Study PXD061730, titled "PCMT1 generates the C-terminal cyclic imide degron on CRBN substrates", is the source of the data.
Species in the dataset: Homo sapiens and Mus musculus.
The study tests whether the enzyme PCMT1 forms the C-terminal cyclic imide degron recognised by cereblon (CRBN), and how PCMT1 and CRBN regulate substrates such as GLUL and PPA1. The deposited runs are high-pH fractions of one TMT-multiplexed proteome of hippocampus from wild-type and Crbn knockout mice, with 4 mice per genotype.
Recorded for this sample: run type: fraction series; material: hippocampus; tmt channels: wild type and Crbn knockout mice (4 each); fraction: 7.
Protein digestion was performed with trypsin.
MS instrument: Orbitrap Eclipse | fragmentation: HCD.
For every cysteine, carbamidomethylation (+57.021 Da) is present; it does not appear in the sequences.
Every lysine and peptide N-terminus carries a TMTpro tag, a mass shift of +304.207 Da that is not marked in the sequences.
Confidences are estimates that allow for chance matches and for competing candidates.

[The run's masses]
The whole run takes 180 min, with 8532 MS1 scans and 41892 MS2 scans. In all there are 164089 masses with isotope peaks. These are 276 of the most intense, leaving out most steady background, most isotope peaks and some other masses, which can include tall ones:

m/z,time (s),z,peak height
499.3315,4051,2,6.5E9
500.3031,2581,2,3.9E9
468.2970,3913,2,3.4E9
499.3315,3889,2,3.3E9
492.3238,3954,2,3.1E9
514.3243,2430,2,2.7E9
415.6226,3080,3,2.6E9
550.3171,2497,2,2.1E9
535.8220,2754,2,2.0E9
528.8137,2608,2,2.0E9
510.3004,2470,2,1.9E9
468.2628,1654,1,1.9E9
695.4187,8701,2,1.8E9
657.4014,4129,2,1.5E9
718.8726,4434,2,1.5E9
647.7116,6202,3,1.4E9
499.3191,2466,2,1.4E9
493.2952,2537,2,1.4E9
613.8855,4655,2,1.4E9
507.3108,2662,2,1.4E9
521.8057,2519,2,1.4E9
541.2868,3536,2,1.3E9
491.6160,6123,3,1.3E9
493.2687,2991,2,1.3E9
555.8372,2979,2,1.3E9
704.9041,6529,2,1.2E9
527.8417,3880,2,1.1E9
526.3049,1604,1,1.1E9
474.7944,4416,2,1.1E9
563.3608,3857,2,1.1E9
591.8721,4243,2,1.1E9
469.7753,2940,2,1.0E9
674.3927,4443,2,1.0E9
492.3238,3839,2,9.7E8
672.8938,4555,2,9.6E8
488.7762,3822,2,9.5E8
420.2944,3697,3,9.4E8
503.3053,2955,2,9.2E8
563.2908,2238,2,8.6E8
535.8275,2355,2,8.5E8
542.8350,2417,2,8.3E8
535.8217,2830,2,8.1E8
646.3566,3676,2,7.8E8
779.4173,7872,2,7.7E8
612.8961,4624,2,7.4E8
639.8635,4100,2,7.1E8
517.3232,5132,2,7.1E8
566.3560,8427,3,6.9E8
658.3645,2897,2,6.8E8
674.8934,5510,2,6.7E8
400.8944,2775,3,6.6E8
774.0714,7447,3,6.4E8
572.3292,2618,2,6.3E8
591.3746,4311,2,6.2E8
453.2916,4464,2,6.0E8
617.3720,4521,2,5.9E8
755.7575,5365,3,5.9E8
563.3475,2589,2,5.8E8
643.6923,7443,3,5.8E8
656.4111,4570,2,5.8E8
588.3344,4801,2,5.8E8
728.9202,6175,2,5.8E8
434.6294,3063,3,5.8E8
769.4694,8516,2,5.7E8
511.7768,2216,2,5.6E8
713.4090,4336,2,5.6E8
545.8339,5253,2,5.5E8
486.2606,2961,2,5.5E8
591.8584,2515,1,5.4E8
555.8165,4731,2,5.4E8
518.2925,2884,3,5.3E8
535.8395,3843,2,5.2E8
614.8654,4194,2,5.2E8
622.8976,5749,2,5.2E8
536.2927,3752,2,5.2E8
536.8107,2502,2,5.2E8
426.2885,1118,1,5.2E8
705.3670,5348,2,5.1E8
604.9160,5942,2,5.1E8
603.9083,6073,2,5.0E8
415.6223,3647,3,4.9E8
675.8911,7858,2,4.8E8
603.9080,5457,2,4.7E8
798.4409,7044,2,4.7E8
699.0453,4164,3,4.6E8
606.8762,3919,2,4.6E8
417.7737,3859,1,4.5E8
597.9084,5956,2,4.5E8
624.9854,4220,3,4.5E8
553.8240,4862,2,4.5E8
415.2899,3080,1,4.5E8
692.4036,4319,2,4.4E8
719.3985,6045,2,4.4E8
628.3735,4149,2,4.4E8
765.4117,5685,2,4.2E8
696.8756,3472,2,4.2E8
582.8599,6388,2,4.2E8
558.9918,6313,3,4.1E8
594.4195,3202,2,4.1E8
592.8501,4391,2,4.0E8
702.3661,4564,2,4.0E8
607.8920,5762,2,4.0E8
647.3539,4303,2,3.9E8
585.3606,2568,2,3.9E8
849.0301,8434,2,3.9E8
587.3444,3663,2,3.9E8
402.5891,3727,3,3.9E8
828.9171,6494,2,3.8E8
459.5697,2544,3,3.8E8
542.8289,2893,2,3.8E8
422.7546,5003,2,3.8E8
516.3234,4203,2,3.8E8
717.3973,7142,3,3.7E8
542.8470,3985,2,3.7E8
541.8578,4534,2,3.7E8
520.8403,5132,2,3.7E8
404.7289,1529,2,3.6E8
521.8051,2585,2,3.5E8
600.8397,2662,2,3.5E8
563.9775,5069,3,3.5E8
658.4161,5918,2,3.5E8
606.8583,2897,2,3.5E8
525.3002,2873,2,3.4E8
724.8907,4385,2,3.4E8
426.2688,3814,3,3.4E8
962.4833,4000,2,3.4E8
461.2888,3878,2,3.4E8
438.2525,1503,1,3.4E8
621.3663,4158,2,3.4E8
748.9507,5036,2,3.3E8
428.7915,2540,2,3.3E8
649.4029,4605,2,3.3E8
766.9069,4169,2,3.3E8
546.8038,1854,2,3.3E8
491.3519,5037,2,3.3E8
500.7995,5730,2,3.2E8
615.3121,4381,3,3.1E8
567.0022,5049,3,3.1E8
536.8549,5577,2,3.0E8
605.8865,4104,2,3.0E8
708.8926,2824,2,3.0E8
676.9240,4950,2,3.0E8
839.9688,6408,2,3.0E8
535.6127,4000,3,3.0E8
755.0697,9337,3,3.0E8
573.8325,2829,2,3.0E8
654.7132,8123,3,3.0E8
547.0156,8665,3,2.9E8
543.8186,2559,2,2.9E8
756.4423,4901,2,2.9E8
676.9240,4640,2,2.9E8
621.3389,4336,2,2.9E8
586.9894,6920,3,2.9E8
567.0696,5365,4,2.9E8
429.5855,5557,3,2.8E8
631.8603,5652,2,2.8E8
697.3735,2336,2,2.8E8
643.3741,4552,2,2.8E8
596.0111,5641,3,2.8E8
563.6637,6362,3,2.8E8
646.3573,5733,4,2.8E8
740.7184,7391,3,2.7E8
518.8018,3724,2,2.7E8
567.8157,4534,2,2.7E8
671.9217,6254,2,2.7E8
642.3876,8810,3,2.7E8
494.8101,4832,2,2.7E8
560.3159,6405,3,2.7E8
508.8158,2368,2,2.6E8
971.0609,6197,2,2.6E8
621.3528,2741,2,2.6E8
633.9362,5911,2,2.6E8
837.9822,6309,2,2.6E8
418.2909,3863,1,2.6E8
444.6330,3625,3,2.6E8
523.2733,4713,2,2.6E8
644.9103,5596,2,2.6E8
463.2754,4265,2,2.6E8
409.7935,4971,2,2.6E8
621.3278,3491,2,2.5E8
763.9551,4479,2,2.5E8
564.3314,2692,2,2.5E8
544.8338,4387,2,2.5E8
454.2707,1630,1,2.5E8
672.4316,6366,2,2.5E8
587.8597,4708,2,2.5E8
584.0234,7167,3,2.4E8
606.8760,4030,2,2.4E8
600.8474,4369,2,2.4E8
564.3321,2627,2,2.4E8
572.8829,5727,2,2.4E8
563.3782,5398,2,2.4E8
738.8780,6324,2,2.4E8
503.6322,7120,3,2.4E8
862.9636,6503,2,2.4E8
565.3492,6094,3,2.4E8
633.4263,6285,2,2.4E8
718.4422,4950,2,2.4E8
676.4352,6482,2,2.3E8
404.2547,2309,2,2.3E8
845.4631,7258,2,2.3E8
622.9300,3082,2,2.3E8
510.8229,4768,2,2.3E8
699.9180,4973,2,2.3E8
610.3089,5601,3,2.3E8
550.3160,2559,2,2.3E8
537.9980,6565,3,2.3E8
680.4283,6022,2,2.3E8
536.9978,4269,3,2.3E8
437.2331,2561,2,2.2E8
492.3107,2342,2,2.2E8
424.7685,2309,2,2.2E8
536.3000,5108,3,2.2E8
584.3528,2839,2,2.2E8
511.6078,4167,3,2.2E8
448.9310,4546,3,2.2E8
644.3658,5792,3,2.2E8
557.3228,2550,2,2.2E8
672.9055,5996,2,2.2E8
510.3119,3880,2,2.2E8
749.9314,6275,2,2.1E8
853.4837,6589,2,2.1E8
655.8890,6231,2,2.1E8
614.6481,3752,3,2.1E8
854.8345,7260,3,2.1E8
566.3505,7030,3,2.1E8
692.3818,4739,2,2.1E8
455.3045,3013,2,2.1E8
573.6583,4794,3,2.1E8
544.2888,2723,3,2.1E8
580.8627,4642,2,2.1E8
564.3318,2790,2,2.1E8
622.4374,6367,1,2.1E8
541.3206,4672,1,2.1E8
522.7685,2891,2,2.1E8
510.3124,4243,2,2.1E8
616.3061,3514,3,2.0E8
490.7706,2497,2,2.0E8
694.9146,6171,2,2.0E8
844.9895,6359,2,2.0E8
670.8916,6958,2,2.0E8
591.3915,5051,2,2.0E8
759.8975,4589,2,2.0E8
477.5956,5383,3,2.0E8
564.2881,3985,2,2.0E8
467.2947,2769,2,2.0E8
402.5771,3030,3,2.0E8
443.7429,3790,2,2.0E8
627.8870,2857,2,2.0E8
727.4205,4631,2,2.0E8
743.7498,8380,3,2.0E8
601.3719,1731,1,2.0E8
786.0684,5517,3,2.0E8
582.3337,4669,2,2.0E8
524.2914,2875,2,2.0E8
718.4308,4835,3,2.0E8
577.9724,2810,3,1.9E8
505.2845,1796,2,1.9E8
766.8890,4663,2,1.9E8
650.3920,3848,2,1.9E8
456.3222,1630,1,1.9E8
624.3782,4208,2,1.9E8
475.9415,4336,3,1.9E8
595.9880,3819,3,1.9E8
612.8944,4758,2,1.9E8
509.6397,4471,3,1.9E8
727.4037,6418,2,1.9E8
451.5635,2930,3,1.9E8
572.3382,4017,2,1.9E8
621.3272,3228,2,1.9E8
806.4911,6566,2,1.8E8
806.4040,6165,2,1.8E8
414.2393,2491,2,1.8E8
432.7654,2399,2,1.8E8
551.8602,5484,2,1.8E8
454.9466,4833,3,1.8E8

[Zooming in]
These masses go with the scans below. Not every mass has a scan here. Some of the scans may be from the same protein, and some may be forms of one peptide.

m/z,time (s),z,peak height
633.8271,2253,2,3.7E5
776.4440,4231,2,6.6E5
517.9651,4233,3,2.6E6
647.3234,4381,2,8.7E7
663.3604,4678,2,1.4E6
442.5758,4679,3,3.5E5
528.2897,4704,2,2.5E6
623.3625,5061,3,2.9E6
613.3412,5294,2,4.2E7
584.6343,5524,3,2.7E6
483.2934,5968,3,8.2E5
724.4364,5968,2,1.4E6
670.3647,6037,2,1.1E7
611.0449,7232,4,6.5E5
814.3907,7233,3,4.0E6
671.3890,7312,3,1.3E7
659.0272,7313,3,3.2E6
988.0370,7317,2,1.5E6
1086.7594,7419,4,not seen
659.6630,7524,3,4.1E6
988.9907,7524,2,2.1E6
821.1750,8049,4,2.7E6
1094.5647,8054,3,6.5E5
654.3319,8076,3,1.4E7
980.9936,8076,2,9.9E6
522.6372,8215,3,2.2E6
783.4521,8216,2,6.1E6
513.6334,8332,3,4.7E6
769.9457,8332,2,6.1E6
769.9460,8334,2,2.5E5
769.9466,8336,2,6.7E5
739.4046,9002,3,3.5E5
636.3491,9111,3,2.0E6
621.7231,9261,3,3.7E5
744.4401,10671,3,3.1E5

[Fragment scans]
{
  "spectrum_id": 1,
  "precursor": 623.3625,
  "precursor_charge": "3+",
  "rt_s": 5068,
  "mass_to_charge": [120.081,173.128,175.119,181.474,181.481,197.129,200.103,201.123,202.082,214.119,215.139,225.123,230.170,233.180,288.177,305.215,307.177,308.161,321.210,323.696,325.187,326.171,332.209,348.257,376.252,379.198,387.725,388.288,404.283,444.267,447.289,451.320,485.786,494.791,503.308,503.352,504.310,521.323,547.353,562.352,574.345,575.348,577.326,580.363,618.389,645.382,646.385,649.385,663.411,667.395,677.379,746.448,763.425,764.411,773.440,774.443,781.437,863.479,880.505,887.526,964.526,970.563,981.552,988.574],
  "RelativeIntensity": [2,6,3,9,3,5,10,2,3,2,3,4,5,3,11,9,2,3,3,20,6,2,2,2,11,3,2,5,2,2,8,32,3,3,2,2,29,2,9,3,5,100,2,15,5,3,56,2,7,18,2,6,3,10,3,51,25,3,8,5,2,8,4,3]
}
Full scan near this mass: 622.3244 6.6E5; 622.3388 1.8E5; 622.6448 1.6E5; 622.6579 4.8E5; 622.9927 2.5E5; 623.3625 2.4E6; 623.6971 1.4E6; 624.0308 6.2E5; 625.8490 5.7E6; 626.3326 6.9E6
Ions assigned:
451.320: y1
580.363: y2
667.395: y3
781.437: y4
880.505: y5
981.552: y6
376.252: b1
447.289: b2
504.310: b3
575.348: b4
646.385: b5
774.443: b6
887.526: b7
988.574: b8
562.352: y2-H2O
649.385: y3-H2O
763.425: y4-H2O
764.411: y4-NH3
863.479: y5-NH3
964.526: y6-NH3
970.563: b8-H2O
348.257: a1
547.353: a4
618.389: a5
746.448: a6
173.128: int. TV-CO
197.129: int. LT-H2O
200.103: int. AQ
201.123: int. TV
202.082: int. NS
214.119: int. VN
215.139: int. LT
305.215: cleaved tag
Peptide: AAGAAQLTVNSEK
Match confidence: 99%
Protein: AP-3 complex subunit beta-2 (Ap3b2, Q9JME5)

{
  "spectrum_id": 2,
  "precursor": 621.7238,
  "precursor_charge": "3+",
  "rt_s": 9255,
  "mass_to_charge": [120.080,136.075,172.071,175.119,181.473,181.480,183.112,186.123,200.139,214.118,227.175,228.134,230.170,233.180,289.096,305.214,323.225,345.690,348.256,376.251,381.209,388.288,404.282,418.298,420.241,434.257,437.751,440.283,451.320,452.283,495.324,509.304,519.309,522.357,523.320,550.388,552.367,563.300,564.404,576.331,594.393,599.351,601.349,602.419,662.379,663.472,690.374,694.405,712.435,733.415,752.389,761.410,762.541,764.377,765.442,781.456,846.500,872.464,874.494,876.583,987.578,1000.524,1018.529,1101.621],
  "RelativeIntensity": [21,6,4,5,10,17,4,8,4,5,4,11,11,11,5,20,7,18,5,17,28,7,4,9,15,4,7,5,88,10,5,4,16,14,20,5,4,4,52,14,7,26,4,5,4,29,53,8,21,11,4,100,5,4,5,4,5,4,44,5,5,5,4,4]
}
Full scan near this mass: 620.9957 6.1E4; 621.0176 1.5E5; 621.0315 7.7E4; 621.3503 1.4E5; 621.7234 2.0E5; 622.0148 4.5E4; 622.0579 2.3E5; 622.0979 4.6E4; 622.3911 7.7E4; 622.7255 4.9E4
Ions assigned:
451.320: y1
564.404: y2
663.472: y3
762.541: y4
876.583: y5
420.241: b1
519.309: b2
576.331: b3
690.374: b4
761.410: b5
874.494: b6
987.578: b7
1101.621: b8
662.379: a4
733.415: a5
846.500: a6
172.071: int. GN
186.123: int. NV-CO
200.139: int. LN-CO
214.118: int. NV
227.175: int. LL
228.134: int. LN
305.214: cleaved tag
Peptide: DVGNALLNVVLK
Match confidence: 99%
Protein: Mediator of RNA polymerase II transcription subunit 23 (Med23, Q80YQ2)

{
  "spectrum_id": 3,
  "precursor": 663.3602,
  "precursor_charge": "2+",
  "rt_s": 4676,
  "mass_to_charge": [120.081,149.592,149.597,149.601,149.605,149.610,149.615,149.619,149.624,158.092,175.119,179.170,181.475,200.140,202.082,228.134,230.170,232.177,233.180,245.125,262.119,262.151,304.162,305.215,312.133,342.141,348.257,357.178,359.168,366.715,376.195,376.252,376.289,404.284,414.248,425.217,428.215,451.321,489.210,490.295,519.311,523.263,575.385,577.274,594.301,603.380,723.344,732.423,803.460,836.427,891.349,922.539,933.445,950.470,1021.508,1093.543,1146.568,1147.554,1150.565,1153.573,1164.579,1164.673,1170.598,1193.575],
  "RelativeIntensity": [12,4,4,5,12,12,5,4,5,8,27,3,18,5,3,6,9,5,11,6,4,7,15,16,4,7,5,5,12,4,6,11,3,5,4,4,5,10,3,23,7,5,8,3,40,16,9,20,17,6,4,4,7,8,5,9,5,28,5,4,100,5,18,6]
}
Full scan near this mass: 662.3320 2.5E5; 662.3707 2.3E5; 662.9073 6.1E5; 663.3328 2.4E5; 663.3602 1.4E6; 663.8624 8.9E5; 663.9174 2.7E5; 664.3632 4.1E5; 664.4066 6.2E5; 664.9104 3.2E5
Ions assigned:
175.119: y1
262.151: y2
376.195: y3
523.263: y4
594.301: y5
723.344: y6
836.427: y7
950.470: y8
376.252: b1
490.295: b2
603.380: b3
732.423: b4
803.460: b5
158.092: y1-NH3
245.125: y2-NH3
359.168: y3-NH3
577.274: y5-NH3
933.445: y8-NH3
348.257: a1
575.385: a3
357.178: int. NIE
428.215: int. NIEA
120.081: Imm-F
305.215: cleaved tag
Peptide: ANIEAFNSR
Match confidence: 99%
Protein: Striatin-interacting proteins 2 (Strip2, Q8C9H6)

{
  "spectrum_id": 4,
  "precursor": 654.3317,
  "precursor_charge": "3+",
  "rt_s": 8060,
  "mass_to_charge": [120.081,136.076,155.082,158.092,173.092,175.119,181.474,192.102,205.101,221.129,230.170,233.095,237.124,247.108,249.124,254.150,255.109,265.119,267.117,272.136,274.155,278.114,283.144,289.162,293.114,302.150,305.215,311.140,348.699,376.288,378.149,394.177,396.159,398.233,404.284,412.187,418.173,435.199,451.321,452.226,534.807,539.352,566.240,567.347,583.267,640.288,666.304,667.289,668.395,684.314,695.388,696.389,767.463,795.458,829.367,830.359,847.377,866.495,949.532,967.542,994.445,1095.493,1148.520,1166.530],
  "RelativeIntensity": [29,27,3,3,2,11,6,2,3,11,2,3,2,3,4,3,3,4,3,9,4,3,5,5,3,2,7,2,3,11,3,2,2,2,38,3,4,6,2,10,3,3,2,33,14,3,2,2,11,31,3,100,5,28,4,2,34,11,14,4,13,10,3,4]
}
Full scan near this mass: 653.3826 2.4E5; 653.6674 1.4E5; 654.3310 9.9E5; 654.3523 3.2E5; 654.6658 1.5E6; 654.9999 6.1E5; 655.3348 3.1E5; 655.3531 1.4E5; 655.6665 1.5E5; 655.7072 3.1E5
Ions assigned:
175.119: y1
289.162: y2
452.226: y3
583.267: y4
684.314: y5
847.377: y6
994.445: y7
1095.493: y8
1166.530: y9
404.284: b1
567.347: b2
696.389: b3
795.458: b4
866.495: b5
967.542: b6
158.092: y1-NH3
272.136: y2-NH3
435.199: y3-NH3
566.240: y4-NH3
666.304: y5-H2O
667.289: y5-NH3
829.367: y6-H2O
830.359: y6-NH3
1148.520: y9-H2O
949.532: b6-H2O
376.288: a1
539.352: a2
668.395: a3
767.463: a4
155.082: int. AT-H2O
173.092: int. AT
205.101: int. TM-CO
221.129: int. TF-CO
233.095: int. TM
237.124: int. YT-CO
247.108: int. YT-H2O
249.124: int. TF
265.119: int. YT
278.114: int. YN
283.144: int. FY-CO
293.114: int. YE
311.140: int. FY
378.149: int. YTM-H2O
394.177: int. TFY-H2O
396.159: int. YTM
412.187: int. TFY
120.081: Imm-F
136.076: Imm-Y
305.215: cleaved tag
Peptide: VYEVATFYTMYNR
Match confidence: 99%
Protein: NADH dehydrogenase [ubiquinone] flavoprotein 2, mitochondrial (Ndufv2, Q9D6J6)

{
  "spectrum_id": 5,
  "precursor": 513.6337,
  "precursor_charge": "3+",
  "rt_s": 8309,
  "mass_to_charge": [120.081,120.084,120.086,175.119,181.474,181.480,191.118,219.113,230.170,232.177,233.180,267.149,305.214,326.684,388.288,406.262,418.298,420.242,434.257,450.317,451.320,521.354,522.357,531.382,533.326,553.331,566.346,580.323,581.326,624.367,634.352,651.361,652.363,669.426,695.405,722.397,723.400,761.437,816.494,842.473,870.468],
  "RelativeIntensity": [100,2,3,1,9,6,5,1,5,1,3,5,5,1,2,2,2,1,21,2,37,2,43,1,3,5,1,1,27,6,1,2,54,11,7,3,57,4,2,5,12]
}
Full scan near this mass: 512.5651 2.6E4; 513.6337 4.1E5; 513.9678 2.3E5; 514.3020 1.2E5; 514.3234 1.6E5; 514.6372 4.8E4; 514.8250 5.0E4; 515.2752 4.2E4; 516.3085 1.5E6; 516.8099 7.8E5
Ions assigned:
451.320: y1
522.357: y2
669.426: y3
816.494: y4
434.257: b1
581.326: b2
652.363: b3
723.400: b4
870.468: b5
634.352: b3-H2O
406.262: a1
624.367: a3
695.405: a4
842.473: a5
191.118: int. FA-CO
219.113: int. FA
120.081: Imm-F
305.214: cleaved tag
Peptide: EFAAFFAK
Match confidence: 99%
Protein: Exocyst complex component 4 (Exoc4, O35382)

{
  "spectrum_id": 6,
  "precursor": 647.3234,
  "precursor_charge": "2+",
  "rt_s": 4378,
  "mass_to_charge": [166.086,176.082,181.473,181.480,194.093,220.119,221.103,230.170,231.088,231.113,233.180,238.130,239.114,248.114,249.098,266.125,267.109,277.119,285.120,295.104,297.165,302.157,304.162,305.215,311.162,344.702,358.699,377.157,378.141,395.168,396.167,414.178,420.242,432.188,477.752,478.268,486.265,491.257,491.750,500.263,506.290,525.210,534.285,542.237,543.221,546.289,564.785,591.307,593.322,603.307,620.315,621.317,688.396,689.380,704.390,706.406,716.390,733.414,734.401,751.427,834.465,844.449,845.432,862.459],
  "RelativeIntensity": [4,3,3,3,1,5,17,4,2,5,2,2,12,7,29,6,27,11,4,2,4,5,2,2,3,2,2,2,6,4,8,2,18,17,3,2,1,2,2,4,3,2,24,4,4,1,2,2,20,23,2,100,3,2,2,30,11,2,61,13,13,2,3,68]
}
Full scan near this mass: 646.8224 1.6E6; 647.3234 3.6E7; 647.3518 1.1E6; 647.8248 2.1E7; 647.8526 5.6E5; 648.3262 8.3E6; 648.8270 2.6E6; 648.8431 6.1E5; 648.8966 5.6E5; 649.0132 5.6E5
Ions assigned:
166.086: y1
432.188: y3
420.242: b1
534.285: b2
621.317: b3
734.401: b4
862.459: b5
500.263: b6^2+
564.785: b7^2+
277.119: y2-H2O
414.178: y3-H2O
542.237: y4-H2O
543.221: y4-NH3
603.307: b3-H2O
716.390: b4-H2O
844.449: b5-H2O
845.432: b5-NH3
491.257: b6-H2O^2+
491.750: b6-NH3^2+
506.290: a2
593.322: a3
706.406: a4
834.465: a5
238.130: int. QH-CO
239.114: int. HE-CO
249.098: int. HE-H2O
266.125: int. QH
267.109: int. HE
377.157: int. QHE-H2O
395.168: int. QHE
305.215: cleaved tag
Peptide: DNSIQHEF
Match confidence: 99%
Protein: Thy-1 membrane glycoprotein (Thy1, P01831)

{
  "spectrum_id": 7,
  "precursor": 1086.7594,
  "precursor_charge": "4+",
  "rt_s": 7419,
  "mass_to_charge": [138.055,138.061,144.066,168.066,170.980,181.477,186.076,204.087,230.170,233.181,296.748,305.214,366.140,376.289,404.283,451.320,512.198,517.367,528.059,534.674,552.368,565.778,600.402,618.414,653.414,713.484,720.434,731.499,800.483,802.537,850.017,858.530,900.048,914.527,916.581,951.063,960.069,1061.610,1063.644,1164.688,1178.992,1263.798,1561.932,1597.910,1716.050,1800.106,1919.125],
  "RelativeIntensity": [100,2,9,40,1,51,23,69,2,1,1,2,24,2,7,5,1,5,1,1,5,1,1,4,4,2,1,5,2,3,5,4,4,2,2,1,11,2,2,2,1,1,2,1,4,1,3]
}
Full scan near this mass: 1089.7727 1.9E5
Ions assigned:
451.320: y1
552.368: y2
653.414: y3
800.483: y4
914.527: y5
404.283: b1
517.367: b2
618.414: b3
731.499: b4
802.537: b5
916.581: b6
1063.644: b7
1164.688: b8
600.402: b3-H2O
713.484: b4-H2O
376.289: a1
138.055: ox HexNAc fragment
144.066: ox HexNAc fragment
168.066: ox HexNAc-2H2O
186.076: ox HexNAc-H2O
204.087: ox HexNAc
366.140: ox HexHexNAc
512.198: ox HexHexNAcFuc
858.530: Y0^2+
960.069: Y1^2+
1061.610: Y2^2+
1716.050: Y0
1919.125: Y1
305.214: cleaved tag
Peptide: VLTLANFTTK plus an N-glycan near 2628 Da; its composition is open
Match confidence: 90%
Protein: Thy-1 membrane glycoprotein (Thy1, P01831)

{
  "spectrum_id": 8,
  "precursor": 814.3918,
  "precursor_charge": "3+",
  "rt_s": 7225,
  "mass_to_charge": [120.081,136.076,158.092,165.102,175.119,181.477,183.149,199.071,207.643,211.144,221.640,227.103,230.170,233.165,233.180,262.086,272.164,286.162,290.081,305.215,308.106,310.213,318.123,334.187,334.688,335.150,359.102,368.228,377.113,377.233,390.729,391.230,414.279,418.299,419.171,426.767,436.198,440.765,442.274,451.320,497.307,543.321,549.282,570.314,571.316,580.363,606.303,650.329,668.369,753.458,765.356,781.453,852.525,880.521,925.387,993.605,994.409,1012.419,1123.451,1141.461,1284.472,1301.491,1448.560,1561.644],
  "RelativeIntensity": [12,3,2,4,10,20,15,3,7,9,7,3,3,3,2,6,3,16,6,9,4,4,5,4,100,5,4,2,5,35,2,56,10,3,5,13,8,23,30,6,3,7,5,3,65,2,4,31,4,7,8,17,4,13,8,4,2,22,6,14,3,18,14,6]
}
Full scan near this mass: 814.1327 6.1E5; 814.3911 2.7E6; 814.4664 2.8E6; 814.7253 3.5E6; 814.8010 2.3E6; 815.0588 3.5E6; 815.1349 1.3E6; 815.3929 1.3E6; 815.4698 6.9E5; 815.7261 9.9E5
Ions assigned:
175.119: y1
335.150: y2
436.198: y3
549.282: y4
650.329: y5
765.356: y6
925.387: y7
1012.419: y8
1141.461: y9
1301.491: y10
1448.560: y11
1561.644: y12
442.274: b1
221.640: b1^2+
571.316: b2
286.162: b2^2+
668.369: b3
334.688: b3^2+
781.453: b4
391.230: b4^2+
880.521: b5
440.765: b5^2+
993.605: b6
497.307: b6^2+
158.092: y1-NH3
318.123: y2-NH3
419.171: y3-NH3
994.409: y8-H2O
1123.451: y9-H2O
1284.472: y10-NH3
414.279: a1
543.321: a2
753.458: a4
852.525: a5
183.149: int. PL-CO
211.144: int. PL
227.103: int. EP
262.086: int. TC
290.081: int. CE
308.106: int. FC
310.213: int. PLV
359.102: int. CES-H2O
377.113: int. CES
120.081: Imm-F
305.215: cleaved tag
Peptide: HEPLVLFCESCDTLTCR
Match confidence: 99%
Protein: Transcription intermediary factor 1-beta (Trim28, Q62318)

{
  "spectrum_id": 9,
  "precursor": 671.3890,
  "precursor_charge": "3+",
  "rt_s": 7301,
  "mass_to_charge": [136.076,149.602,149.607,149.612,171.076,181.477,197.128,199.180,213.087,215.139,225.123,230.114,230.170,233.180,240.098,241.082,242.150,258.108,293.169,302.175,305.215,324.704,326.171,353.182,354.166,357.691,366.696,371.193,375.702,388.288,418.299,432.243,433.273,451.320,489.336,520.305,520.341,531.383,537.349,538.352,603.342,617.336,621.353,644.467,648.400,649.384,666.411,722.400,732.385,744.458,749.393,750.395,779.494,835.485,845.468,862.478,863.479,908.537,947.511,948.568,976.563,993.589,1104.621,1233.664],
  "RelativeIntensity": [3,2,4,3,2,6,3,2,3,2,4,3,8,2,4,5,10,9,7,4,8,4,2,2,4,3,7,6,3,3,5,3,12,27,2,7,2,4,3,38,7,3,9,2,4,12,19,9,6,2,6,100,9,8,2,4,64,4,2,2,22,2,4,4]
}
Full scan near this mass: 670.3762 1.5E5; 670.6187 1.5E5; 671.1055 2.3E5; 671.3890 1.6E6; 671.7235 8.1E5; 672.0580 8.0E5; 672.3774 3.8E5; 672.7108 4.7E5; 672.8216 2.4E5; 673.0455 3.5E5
Ions assigned:
451.320: y1
538.352: y2
666.411: y3
779.494: y4
908.537: y5
433.273: b1
520.305: b2
621.353: b3
750.395: b4
863.479: b5
976.563: b6
1104.621: b7
1233.664: b8
520.341: y2-H2O
648.400: y3-H2O
649.384: y3-NH3
324.704: y3-H2O^2+
603.342: b3-H2O
732.385: b4-H2O
845.468: b5-H2O
722.400: a4
835.485: a5
948.568: a6
230.114: int. QE-CO
240.098: int. QE-H2O
242.150: int. LQ
258.108: int. QE
353.182: int. LQE-H2O
371.193: int. LQE
305.215: cleaved tag
Peptide: QSTEILQELQSK
Match confidence: 99%
Protein: Endophilin-A3 (Sh3gl3, Q62421)

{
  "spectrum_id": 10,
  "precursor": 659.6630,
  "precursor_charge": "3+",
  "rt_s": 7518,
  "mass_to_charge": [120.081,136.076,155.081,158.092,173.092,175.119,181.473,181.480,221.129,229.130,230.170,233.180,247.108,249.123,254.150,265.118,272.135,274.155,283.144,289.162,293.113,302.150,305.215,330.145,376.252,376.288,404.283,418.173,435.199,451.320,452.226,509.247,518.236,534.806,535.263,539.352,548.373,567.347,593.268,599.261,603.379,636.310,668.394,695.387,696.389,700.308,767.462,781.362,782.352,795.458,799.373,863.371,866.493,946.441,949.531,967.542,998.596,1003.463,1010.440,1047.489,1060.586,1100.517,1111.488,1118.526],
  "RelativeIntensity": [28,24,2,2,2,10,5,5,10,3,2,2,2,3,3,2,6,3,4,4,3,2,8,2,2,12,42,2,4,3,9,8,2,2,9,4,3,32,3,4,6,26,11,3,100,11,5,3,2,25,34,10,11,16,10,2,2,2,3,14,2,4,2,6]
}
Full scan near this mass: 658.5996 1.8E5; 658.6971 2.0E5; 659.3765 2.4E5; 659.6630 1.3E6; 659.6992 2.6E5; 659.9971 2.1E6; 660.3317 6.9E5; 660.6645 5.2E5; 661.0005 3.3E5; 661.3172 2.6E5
Compared with scan 4, this peptide measures about 15.99 Da heavier. The peaks in common include that scan's b2, b3, b4, b5, b6, y1, y2 and y3. Shifted by that mass: that scan's y4 to 599.261, y5 to 700.308, y6 to 863.371, y7 to 1010.440, y8 to 1111.488.
Ions assigned:
175.119: y1
289.162: y2
452.226: y3
599.261: y4
700.308: y5
863.371: y6
1010.440: y7
1111.488: y8
404.283: b1
567.347: b2
696.389: b3
795.458: b4
866.493: b5
967.542: b6
158.092: y1-NH3
272.135: y2-NH3
435.199: y3-NH3
535.263: y4-CH4SO
636.310: y5-CH4SO
799.373: y6-CH4SO
946.441: y7-CH4SO
1047.489: y8-CH4SO
1118.526: y9-CH4SO
949.531: b6-H2O
376.288: a1
539.352: a2
668.394: a3
767.462: a4
155.081: int. AT-H2O
173.092: int. AT
221.129: int. TF-CO
247.108: int. YT-H2O
249.123: int. TF
265.118: int. YT
293.113: int. YE
120.081: Imm-F
136.076: Imm-Y
305.215: cleaved tag
Peptide: VYEVATFYTM[Oxidation]YNR
Match confidence: 99%
Protein: NADH dehydrogenase [ubiquinone] flavoprotein 2, mitochondrial (Ndufv2, Q9D6J6)

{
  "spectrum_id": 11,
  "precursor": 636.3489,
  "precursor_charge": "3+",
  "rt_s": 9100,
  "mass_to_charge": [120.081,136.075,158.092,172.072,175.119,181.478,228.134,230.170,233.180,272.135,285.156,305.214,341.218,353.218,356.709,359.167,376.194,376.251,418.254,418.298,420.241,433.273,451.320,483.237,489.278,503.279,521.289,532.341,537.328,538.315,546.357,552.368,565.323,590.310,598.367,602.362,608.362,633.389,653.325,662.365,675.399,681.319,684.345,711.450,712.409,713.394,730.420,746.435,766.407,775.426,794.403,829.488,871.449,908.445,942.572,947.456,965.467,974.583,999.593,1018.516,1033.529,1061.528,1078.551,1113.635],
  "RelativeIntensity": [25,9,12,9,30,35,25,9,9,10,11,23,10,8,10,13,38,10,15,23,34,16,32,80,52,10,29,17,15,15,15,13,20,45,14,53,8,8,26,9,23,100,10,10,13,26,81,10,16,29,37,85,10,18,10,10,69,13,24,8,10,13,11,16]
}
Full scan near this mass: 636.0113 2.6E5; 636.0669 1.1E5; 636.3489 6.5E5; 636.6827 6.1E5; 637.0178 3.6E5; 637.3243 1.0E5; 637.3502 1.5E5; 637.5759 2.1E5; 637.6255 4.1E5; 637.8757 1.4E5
Ions assigned:
175.119: y1
376.194: y3
489.278: y4
602.362: y5
730.420: y6
829.488: y7
942.572: y8
999.593: y9
1113.635: y10
420.241: b1
521.289: b2
681.319: b3
794.403: b4
908.445: b5
965.467: b6
1078.551: b7
158.092: y1-NH3
272.135: y2-NH3
359.167: y3-NH3
712.409: y6-H2O
713.394: y6-NH3
356.709: y6-H2O^2+
503.279: b2-H2O
947.456: b6-H2O
1061.528: b7-NH3
653.325: a3
766.407: a4
172.072: int. NG
228.134: int. LN
285.156: int. LNG
341.218: int. LVQ
305.214: cleaved tag
Peptide: DTCLNGLVQLLSNR
Match confidence: 99%
Protein: AP-3 complex subunit beta-2 (Ap3b2, Q9JME5)

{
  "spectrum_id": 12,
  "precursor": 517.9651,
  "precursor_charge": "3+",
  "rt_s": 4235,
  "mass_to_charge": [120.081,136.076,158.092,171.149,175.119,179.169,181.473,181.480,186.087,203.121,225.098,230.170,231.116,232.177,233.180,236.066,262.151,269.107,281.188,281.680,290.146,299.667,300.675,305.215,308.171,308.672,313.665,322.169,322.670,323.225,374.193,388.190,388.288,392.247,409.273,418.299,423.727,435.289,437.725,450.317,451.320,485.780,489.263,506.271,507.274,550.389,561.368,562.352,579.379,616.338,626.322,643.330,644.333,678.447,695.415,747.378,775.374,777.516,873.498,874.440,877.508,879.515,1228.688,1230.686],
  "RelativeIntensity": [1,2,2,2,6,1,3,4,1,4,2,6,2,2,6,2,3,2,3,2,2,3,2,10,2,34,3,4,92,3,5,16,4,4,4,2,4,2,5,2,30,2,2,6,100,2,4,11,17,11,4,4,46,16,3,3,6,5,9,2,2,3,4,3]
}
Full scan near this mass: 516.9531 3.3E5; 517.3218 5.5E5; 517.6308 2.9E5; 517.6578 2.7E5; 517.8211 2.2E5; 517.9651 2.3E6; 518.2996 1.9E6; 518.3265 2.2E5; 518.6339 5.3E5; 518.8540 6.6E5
Ions assigned:
451.320: y1
579.379: y2
678.447: y3
777.516: y4
392.247: b1
507.274: b2
644.333: b3
322.670: b3^2+
775.374: b4
388.190: b4^2+
874.440: b5
437.725: b5^2+
561.368: y2-H2O
562.352: y2-NH3
281.680: y2-NH3^2+
489.263: b2-H2O
626.322: b3-H2O
313.665: b3-H2O^2+
616.338: a3
747.378: a4
203.121: int. MV-CO
231.116: int. MV
269.107: int. HM
305.215: cleaved tag
Peptide: SDHMVVQK
Match confidence: 99%
Protein: AP-3 complex subunit beta-2 (Ap3b2, Q9JME5)

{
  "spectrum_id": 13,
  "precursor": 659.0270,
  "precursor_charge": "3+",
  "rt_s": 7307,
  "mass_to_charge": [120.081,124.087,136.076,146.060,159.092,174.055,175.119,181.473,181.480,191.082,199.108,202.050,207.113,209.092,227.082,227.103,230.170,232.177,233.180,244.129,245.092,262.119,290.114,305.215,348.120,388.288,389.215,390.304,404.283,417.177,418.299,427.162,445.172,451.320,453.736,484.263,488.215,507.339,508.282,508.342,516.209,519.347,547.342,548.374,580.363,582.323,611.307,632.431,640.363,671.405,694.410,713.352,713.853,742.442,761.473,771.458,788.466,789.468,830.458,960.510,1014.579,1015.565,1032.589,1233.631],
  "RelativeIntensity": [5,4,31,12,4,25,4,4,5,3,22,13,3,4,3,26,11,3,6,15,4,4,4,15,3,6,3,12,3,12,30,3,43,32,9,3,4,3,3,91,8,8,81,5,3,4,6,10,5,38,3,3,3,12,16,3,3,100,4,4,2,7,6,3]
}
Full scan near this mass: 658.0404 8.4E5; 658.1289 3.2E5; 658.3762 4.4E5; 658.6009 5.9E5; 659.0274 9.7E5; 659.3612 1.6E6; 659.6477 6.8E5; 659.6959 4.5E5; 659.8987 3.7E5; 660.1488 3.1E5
Ions assigned:
451.320: y1
508.342: y2
671.405: y3
742.442: y4
960.510: y5
418.299: b1
547.342: b2
789.468: b4
1015.565: b6
1233.631: b7
771.458: b4-H2O
390.304: a1
519.347: a2
632.431: a3
761.473: a4
199.108: int. EP-CO
209.092: int. EP-H2O
227.103: int. EP
262.119: int. W[Dioxidation]A-CO
290.114: int. W[Dioxidation]A
348.120: int. EW[Dioxidation]
427.162: int. PEW[Dioxidation]-H2O
445.172: int. PEW[Dioxidation]
516.209: int. PEW[Dioxidation]A
136.076: Imm-Y
159.092: Imm-W
305.215: cleaved tag
Peptide: LEIEPEW[Dioxidation]AYGK
Match confidence: 90%
Protein: Peptidyl-prolyl cis-trans isomerase FKBP3 (Fkbp3, Q62446)

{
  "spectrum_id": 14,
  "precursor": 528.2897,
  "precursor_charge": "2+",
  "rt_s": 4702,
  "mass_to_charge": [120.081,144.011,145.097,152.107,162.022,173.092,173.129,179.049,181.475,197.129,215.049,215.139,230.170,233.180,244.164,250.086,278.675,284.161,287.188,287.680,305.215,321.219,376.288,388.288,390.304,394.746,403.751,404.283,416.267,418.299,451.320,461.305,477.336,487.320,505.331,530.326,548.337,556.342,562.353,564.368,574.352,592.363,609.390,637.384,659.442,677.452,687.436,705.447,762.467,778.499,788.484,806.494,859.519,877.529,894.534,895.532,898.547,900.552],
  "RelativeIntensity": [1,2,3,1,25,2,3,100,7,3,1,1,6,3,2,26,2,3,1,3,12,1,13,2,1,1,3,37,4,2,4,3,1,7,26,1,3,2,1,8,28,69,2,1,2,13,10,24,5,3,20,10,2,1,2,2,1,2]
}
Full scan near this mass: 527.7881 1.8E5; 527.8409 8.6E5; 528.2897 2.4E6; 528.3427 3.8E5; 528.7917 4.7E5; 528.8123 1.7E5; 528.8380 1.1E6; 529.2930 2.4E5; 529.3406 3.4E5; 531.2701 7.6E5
Ions assigned:
179.049: y1
250.086: y2
404.283: b1
505.331: b2
592.363: b3
705.447: b4
806.494: b5
877.529: b6
487.320: b2-H2O
574.352: b3-H2O
687.436: b4-H2O
788.484: b5-H2O
859.519: b6-H2O
376.288: a1
477.336: a2
564.368: a3
677.452: a4
778.499: a5
145.097: int. TA-CO
173.092: int. TA
197.129: int. LT-H2O
215.139: int. LT
305.215: cleaved tag
Peptide: VTSLTAC
Match confidence: 99%
Protein: Thy-1 membrane glycoprotein (Thy1, P01831)

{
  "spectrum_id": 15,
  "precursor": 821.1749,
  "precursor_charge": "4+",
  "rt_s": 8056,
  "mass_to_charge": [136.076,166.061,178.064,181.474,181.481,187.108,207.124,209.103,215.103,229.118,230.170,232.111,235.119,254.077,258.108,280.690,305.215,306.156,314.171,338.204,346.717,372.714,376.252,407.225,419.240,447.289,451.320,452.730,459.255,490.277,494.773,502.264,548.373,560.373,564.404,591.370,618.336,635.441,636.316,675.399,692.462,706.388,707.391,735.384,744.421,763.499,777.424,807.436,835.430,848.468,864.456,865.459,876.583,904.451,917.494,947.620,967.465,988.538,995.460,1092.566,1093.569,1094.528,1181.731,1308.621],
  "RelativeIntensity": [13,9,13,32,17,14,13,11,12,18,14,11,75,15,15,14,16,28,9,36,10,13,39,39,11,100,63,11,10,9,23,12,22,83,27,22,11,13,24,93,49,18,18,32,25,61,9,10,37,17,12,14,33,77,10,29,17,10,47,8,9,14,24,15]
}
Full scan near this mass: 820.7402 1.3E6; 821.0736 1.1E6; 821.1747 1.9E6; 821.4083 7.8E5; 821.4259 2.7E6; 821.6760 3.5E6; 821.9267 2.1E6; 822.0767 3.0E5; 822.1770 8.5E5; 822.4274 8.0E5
Ions assigned:
451.320: y1
564.404: y2
635.441: y3
692.462: y4
763.499: y5
876.583: y6
947.620: y7
1181.731: y9
591.370: y9^2+
376.252: b1
447.289: b2
560.373: b3
675.399: b4
835.430: b5
995.460: b6
1094.528: b7
1308.621: b9
865.459: y14-NH3^2+
807.436: a5
967.465: a6
187.108: int. VD-CO
207.124: int. PH-CO
209.103: int. HA
215.103: int. VD
229.118: int. LD
235.119: int. PH
258.108: int. QE
306.156: int. PHA
314.171: int. VVD
419.240: int. PHAI
490.277: int. PHAIA
136.076: Imm-Y
305.215: cleaved tag
Peptide: AALDCCVVDVQEYSADPHAIAGALK
Match confidence: 99%
Protein: Rho GTPase-activating protein 44 (Arhgap44, Q5SSM3)

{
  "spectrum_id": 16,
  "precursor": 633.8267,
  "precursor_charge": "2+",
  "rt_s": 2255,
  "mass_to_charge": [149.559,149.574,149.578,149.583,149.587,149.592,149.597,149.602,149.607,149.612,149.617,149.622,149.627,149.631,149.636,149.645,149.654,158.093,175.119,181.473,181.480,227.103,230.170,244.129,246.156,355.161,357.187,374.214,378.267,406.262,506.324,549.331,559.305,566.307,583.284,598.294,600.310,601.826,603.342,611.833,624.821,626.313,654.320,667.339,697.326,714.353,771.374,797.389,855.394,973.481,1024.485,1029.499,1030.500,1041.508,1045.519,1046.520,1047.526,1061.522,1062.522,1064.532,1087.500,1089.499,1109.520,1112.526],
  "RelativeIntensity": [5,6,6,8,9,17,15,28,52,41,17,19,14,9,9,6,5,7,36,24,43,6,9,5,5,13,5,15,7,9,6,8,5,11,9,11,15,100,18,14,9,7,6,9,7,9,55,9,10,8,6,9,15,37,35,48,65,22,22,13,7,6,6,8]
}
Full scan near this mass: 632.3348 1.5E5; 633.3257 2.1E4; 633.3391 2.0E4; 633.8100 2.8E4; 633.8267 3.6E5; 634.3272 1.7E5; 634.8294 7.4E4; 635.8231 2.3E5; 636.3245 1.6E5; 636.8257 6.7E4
Ions assigned:
175.119: y1
246.156: y2
374.214: y3
600.310: y5
714.353: y6
406.262: b1
667.339: b3
158.093: y1-NH3
357.187: y3-NH3
583.284: y5-NH3
697.326: y6-NH3
797.389: y7-CH4SO
603.342: b3-CH4SO
378.267: a1
601.826: parent-CH4SO^2+
624.821: parent-H2O^2+
Peptide: TM[Oxidation]NPEQAR
Match confidence: 90%
Protein: Metabotropic glutamate receptor 7 (Grm7, Q68ED2)

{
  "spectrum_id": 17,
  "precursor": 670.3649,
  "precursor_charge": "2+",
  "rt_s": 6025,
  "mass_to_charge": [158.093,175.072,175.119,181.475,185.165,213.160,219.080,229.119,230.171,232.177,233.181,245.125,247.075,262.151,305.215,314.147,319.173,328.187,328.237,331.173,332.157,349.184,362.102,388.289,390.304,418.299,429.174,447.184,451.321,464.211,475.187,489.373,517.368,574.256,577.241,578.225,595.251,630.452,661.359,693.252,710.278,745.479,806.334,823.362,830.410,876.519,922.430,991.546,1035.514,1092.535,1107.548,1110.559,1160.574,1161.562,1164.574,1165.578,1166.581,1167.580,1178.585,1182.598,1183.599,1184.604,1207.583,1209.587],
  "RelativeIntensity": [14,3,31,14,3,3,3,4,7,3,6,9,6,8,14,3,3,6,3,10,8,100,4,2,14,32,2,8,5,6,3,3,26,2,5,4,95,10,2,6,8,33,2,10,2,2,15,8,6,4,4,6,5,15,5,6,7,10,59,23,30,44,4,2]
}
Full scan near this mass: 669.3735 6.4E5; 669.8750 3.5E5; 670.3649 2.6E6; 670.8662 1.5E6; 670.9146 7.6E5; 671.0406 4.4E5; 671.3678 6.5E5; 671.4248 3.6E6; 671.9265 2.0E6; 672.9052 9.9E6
Ions assigned:
175.119: y1
262.151: y2
349.184: y3
464.211: y4
595.251: y5
710.278: y6
823.362: y7
922.430: y8
418.299: b1
517.368: b2
630.452: b3
745.479: b4
876.519: b5
991.546: b6
158.093: y1-NH3
245.125: y2-NH3
331.173: y3-H2O
332.157: y3-NH3
447.184: y4-NH3
577.241: y5-H2O
578.225: y5-NH3
693.252: y6-NH3
806.334: y7-NH3
390.304: a1
489.373: a2
661.359: parent-H2O^2+
175.072: int. SS
185.165: int. VL-CO
213.160: int. VL
219.080: int. DM-CO
229.119: int. LD
247.075: int. DM
328.187: int. VLD
362.102: int. DMD
475.187: int. LDMD
305.215: cleaved tag
Peptide: LVLDMDSSR
Match confidence: 99%
Protein: Rho GTPase-activating protein 44 (Arhgap44, Q5SSM3)

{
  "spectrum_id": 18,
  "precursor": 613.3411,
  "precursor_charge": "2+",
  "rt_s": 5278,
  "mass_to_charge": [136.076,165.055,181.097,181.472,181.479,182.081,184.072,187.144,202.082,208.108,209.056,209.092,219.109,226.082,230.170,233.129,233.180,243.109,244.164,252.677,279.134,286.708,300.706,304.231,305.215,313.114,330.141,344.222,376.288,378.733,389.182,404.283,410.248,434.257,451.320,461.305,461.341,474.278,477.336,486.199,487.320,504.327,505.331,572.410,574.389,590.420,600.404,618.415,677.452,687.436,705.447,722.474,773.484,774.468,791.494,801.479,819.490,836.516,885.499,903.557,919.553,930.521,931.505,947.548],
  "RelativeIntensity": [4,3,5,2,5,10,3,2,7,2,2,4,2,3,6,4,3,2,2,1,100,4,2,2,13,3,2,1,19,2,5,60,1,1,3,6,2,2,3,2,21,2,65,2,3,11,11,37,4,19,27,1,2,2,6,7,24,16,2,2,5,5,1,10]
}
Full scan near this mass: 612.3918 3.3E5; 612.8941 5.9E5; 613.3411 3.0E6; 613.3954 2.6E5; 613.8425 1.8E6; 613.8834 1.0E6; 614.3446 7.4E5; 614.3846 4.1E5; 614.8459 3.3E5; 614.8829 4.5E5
Ions assigned:
182.081: y1
279.134: y2
404.283: b1
505.331: b2
618.415: b3
705.447: b4
819.490: b5
947.548: b6
389.182: y3-H2O
487.320: b2-H2O
600.404: b3-H2O
687.436: b4-H2O
801.479: b5-H2O
930.521: b6-NH3
376.288: a1
477.336: a2
590.420: a3
677.452: a4
791.494: a5
919.553: a6
184.072: int. SN-H2O
202.082: int. SN
243.109: int. NQ
330.141: int. SNQ
136.076: Imm-Y
305.215: cleaved tag
Peptide: VTLSNQPY
Match confidence: 99%
Protein: Thy-1 membrane glycoprotein (Thy1, P01831)

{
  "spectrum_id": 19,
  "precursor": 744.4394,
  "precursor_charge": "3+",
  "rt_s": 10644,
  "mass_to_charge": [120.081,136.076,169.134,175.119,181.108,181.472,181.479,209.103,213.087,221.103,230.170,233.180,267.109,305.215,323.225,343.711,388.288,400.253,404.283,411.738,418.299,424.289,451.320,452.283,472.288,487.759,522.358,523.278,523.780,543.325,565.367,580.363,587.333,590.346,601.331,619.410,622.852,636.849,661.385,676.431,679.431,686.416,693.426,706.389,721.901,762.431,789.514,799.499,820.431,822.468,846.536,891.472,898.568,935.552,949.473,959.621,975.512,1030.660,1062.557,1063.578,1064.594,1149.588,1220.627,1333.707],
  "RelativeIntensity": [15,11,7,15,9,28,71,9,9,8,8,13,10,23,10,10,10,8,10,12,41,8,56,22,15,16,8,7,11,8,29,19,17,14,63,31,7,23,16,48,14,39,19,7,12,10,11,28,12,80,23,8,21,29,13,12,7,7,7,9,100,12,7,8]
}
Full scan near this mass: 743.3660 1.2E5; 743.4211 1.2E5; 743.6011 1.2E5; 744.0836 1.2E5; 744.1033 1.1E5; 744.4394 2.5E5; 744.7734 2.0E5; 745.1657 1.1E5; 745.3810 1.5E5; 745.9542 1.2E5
Ions assigned:
451.320: y1
522.358: y2
619.410: y3
676.431: y4
789.514: y5
846.536: y6
959.621: y7
1030.660: y8
452.283: b1
565.367: b2
693.426: b3
822.468: b4
935.552: b5
1064.594: b6
601.331: b7^2+
636.849: b8^2+
721.901: b10^2+
424.289: a1
181.108: int. HA-CO
209.103: int. HA
267.109: int. EH
120.081: Imm-F
305.215: cleaved tag
Peptide: FIQEIEHALGLGPAK
Match confidence: 99%
Protein: Exocyst complex component 4 (Exoc4, O35382)

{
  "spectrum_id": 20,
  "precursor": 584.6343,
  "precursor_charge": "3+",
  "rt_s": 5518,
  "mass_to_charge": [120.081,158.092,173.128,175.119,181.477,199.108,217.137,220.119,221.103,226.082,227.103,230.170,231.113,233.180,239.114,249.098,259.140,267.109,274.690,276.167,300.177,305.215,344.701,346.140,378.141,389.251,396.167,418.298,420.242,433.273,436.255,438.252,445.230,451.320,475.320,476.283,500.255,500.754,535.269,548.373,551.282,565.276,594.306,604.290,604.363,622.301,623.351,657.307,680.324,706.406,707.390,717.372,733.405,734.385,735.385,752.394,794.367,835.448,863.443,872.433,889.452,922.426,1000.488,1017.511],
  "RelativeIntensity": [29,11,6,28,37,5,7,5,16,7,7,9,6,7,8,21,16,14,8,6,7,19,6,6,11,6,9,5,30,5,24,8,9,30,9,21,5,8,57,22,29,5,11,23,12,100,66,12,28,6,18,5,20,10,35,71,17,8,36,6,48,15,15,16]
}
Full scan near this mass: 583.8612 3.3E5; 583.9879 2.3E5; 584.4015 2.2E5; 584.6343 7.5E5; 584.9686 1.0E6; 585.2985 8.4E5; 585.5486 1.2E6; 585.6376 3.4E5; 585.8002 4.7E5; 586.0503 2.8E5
Ions assigned:
175.119: y1
276.167: y2
389.251: y3
476.283: y4
623.351: y5
752.394: y6
889.452: y7
445.230: y7^2+
1017.511: y8
420.242: b1
535.269: b2
622.301: b3
735.385: b4
863.443: b5
500.754: b6^2+
565.276: b7^2+
158.092: y1-NH3
259.140: y2-NH3
734.385: y6-H2O
872.433: y7-NH3
500.255: y8-H2O^2+
604.290: b3-H2O
717.372: b4-H2O
594.306: a3
707.390: a4
835.448: a5
239.114: int. HE-CO
249.098: int. HE-H2O
267.109: int. HE
120.081: Imm-F
305.215: cleaved tag
Peptide: DN[Deamidated]SIQHEFSLTR
Match confidence: 99%
Protein: Thy-1 membrane glycoprotein (Thy1, P01831)

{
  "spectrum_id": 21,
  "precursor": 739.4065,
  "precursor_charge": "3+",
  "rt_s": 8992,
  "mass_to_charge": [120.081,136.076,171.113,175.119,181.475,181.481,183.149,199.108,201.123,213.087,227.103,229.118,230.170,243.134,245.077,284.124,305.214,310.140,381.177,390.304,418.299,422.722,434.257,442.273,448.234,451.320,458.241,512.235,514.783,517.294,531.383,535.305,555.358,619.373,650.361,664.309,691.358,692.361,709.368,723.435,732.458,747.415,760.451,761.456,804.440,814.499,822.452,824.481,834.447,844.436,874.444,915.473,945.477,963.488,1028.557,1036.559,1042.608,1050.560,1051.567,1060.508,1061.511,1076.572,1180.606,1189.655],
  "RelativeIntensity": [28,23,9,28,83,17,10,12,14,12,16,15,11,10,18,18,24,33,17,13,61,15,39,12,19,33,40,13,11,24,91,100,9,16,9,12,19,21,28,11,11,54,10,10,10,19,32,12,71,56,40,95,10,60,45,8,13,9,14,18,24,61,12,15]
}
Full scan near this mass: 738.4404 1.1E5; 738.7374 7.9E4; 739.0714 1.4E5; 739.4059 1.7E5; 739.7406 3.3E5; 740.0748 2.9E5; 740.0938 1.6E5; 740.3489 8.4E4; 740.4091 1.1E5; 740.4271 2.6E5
Ions assigned:
175.119: y1
448.234: y3
664.309: y5
874.444: y7
1060.508: y9
418.299: b1
531.383: b2
814.499: b5
1042.608: b7
390.304: a1
305.214: cleaved tag
1061.511: y9 13C
Peptide: LIPEGIDIGEPLTDCLR as its M+1 isotope
Match confidence: 99%
Protein: E3 ubiquitin-protein ligase HERC2 (Herc2, Q4U2R1)

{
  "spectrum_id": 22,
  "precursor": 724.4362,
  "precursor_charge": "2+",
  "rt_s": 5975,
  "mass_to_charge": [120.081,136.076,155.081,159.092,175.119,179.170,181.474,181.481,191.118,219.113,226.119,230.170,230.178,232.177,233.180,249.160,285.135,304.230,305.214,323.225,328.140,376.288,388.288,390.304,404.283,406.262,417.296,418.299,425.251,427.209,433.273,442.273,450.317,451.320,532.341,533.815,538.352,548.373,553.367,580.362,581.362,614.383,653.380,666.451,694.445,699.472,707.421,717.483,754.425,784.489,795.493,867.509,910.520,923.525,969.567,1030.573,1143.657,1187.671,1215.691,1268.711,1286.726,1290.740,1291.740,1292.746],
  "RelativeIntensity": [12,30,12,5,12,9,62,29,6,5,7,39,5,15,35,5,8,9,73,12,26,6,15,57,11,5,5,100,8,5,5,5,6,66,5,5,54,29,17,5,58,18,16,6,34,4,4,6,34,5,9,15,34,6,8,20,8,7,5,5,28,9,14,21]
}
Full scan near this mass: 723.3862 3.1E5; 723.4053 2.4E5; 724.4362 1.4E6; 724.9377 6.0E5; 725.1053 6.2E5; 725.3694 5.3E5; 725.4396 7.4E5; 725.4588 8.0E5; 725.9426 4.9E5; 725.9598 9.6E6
Ions assigned:
451.320: y1
538.352: y2
653.380: y3
754.425: y4
867.509: y5
1030.573: y6
418.299: b1
581.362: b2
694.445: b3
795.493: b4
910.520: b5
425.251: y5-H2O^2+
390.304: a1
553.367: a2
666.451: a3
136.076: Imm-Y
305.214: cleaved tag
Peptide: LYLTN[Deamidated]SK
Match confidence: 99%
Protein: AP-3 complex subunit beta-2 (Ap3b2, Q9JME5) (or a close relative)

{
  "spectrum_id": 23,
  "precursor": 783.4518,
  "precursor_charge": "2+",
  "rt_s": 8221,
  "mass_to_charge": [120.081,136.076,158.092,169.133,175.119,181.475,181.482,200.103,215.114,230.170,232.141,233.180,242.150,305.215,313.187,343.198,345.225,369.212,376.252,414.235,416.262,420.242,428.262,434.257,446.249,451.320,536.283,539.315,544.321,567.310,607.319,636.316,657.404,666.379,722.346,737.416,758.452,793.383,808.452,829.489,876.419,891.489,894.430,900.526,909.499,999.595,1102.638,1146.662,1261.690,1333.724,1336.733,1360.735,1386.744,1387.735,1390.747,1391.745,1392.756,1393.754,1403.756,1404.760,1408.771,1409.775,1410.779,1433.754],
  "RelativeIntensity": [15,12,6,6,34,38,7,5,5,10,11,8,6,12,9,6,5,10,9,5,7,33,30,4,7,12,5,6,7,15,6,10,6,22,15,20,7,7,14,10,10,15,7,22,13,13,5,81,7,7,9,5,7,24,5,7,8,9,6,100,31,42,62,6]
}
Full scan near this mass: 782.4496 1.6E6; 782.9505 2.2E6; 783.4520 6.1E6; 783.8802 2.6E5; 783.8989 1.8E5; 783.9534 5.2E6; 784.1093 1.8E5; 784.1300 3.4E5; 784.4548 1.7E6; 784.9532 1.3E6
Ions assigned:
175.119: y1
232.141: y2
345.225: y3
416.262: y4
544.321: y5
657.404: y6
758.452: y7
829.489: y8
900.526: y9
999.595: y10
1146.662: y11
420.242: b1
567.310: b2
666.379: b3
737.416: b4
808.452: b5
909.499: b6
158.092: y1-NH3
215.114: y2-NH3
891.489: b6-H2O
539.315: a2
242.150: int. VAA
313.187: int. IQA
343.198: int. TIQ
414.235: int. ATIQ
120.081: Imm-F
305.215: cleaved tag
Peptide: DFVAATIQAIGR
Match confidence: 99%
Protein: AP-3 complex subunit beta-2 (Ap3b2, Q9JME5)

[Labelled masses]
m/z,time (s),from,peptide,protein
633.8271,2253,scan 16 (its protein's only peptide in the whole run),TM[Oxidation]NPEQAR,Grm7 (rests on one peptide)
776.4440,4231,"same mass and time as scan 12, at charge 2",SDHMVVQK,Ap3b2
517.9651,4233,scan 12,SDHMVVQK,Ap3b2
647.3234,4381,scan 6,DNSIQHEF,Thy1
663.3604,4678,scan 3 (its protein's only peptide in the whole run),ANIEAFNSR,Strip2 (rests on one peptide)
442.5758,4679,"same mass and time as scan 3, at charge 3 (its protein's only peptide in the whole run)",ANIEAFNSR,Strip2 (rests on one peptide)
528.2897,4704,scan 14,VTSLTAC,Thy1
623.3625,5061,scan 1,AAGAAQLTVNSEK,Ap3b2
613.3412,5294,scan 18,VTLSNQPY,Thy1
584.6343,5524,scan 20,DN[Deamidated]SIQHEFSLTR,Thy1
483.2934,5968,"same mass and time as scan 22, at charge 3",LYLTN[Deamidated]SK,Ap3b2 (or a close relative)
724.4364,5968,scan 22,LYLTN[Deamidated]SK,Ap3b2 (or a close relative)
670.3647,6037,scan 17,LVLDMDSSR,Arhgap44
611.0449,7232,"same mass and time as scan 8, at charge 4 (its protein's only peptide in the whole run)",HEPLVLFCESCDTLTCR,Trim28 (rests on one peptide)
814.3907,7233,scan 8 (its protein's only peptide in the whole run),HEPLVLFCESCDTLTCR,Trim28 (rests on one peptide)
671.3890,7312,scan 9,QSTEILQELQSK,Sh3gl3
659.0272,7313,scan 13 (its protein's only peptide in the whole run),LEIEPEW[Dioxidation]AYGK,Fkbp3 (rests on one peptide)
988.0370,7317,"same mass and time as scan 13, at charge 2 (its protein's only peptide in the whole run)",LEIEPEW[Dioxidation]AYGK,Fkbp3 (rests on one peptide)
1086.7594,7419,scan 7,VLTLANFTTK plus an N-glycan near 2628 Da; its composition is open,Thy1
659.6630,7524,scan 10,VYEVATFYTM[Oxidation]YNR,Ndufv2
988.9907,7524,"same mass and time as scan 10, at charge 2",VYEVATFYTM[Oxidation]YNR,Ndufv2
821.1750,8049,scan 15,AALDCCVVDVQEYSADPHAIAGALK,Arhgap44
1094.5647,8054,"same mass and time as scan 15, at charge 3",AALDCCVVDVQEYSADPHAIAGALK,Arhgap44
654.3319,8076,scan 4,VYEVATFYTMYNR,Ndufv2
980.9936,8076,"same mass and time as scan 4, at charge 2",VYEVATFYTMYNR,Ndufv2
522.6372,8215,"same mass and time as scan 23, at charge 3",DFVAATIQAIGR,Ap3b2
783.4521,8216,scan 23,DFVAATIQAIGR,Ap3b2
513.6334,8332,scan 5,EFAAFFAK,Exoc4
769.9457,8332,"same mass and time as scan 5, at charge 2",EFAAFFAK,Exoc4
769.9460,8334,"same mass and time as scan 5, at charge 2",EFAAFFAK,Exoc4
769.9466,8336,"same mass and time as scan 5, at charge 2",EFAAFFAK,Exoc4
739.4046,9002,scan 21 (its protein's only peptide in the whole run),LIPEGIDIGEPLTDCLR as its M+1 isotope,Herc2 (rests on one peptide)
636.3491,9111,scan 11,DTCLNGLVQLLSNR,Ap3b2
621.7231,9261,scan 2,DVGNALLNVVLK,Med23
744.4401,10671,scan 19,FIQEIEHALGLGPAK,Exoc4

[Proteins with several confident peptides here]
- Scans 1, 11, 12, 22 and 23: 5 peptides of AP-3 complex subunit beta-2 (Ap3b2, Q9JME5). These scans cover residues 424-435, 445-458, 548-554, 1007-1014 and 1053-1065 of its 1082 residues. 1 of the peptides could also come from a close relative.
- Scans 5 and 19: 2 peptides of Exocyst complex component 4 (Exoc4, O35382). These scans cover residues 425-432 and 507-521 of its 975 residues.
- Scans 6, 7, 14, 18 and 20: 5 peptides of Thy-1 membrane glycoprotein (Thy1, P01831). These scans cover residues 22-28, 46-57, 79-86 and 89-98 of its 162 residues.
- Scans 15 and 17: 2 peptides of Rho GTPase-activating protein 44 (Arhgap44, Q5SSM3). These scans cover residues 145-153 and 304-328 of its 814 residues.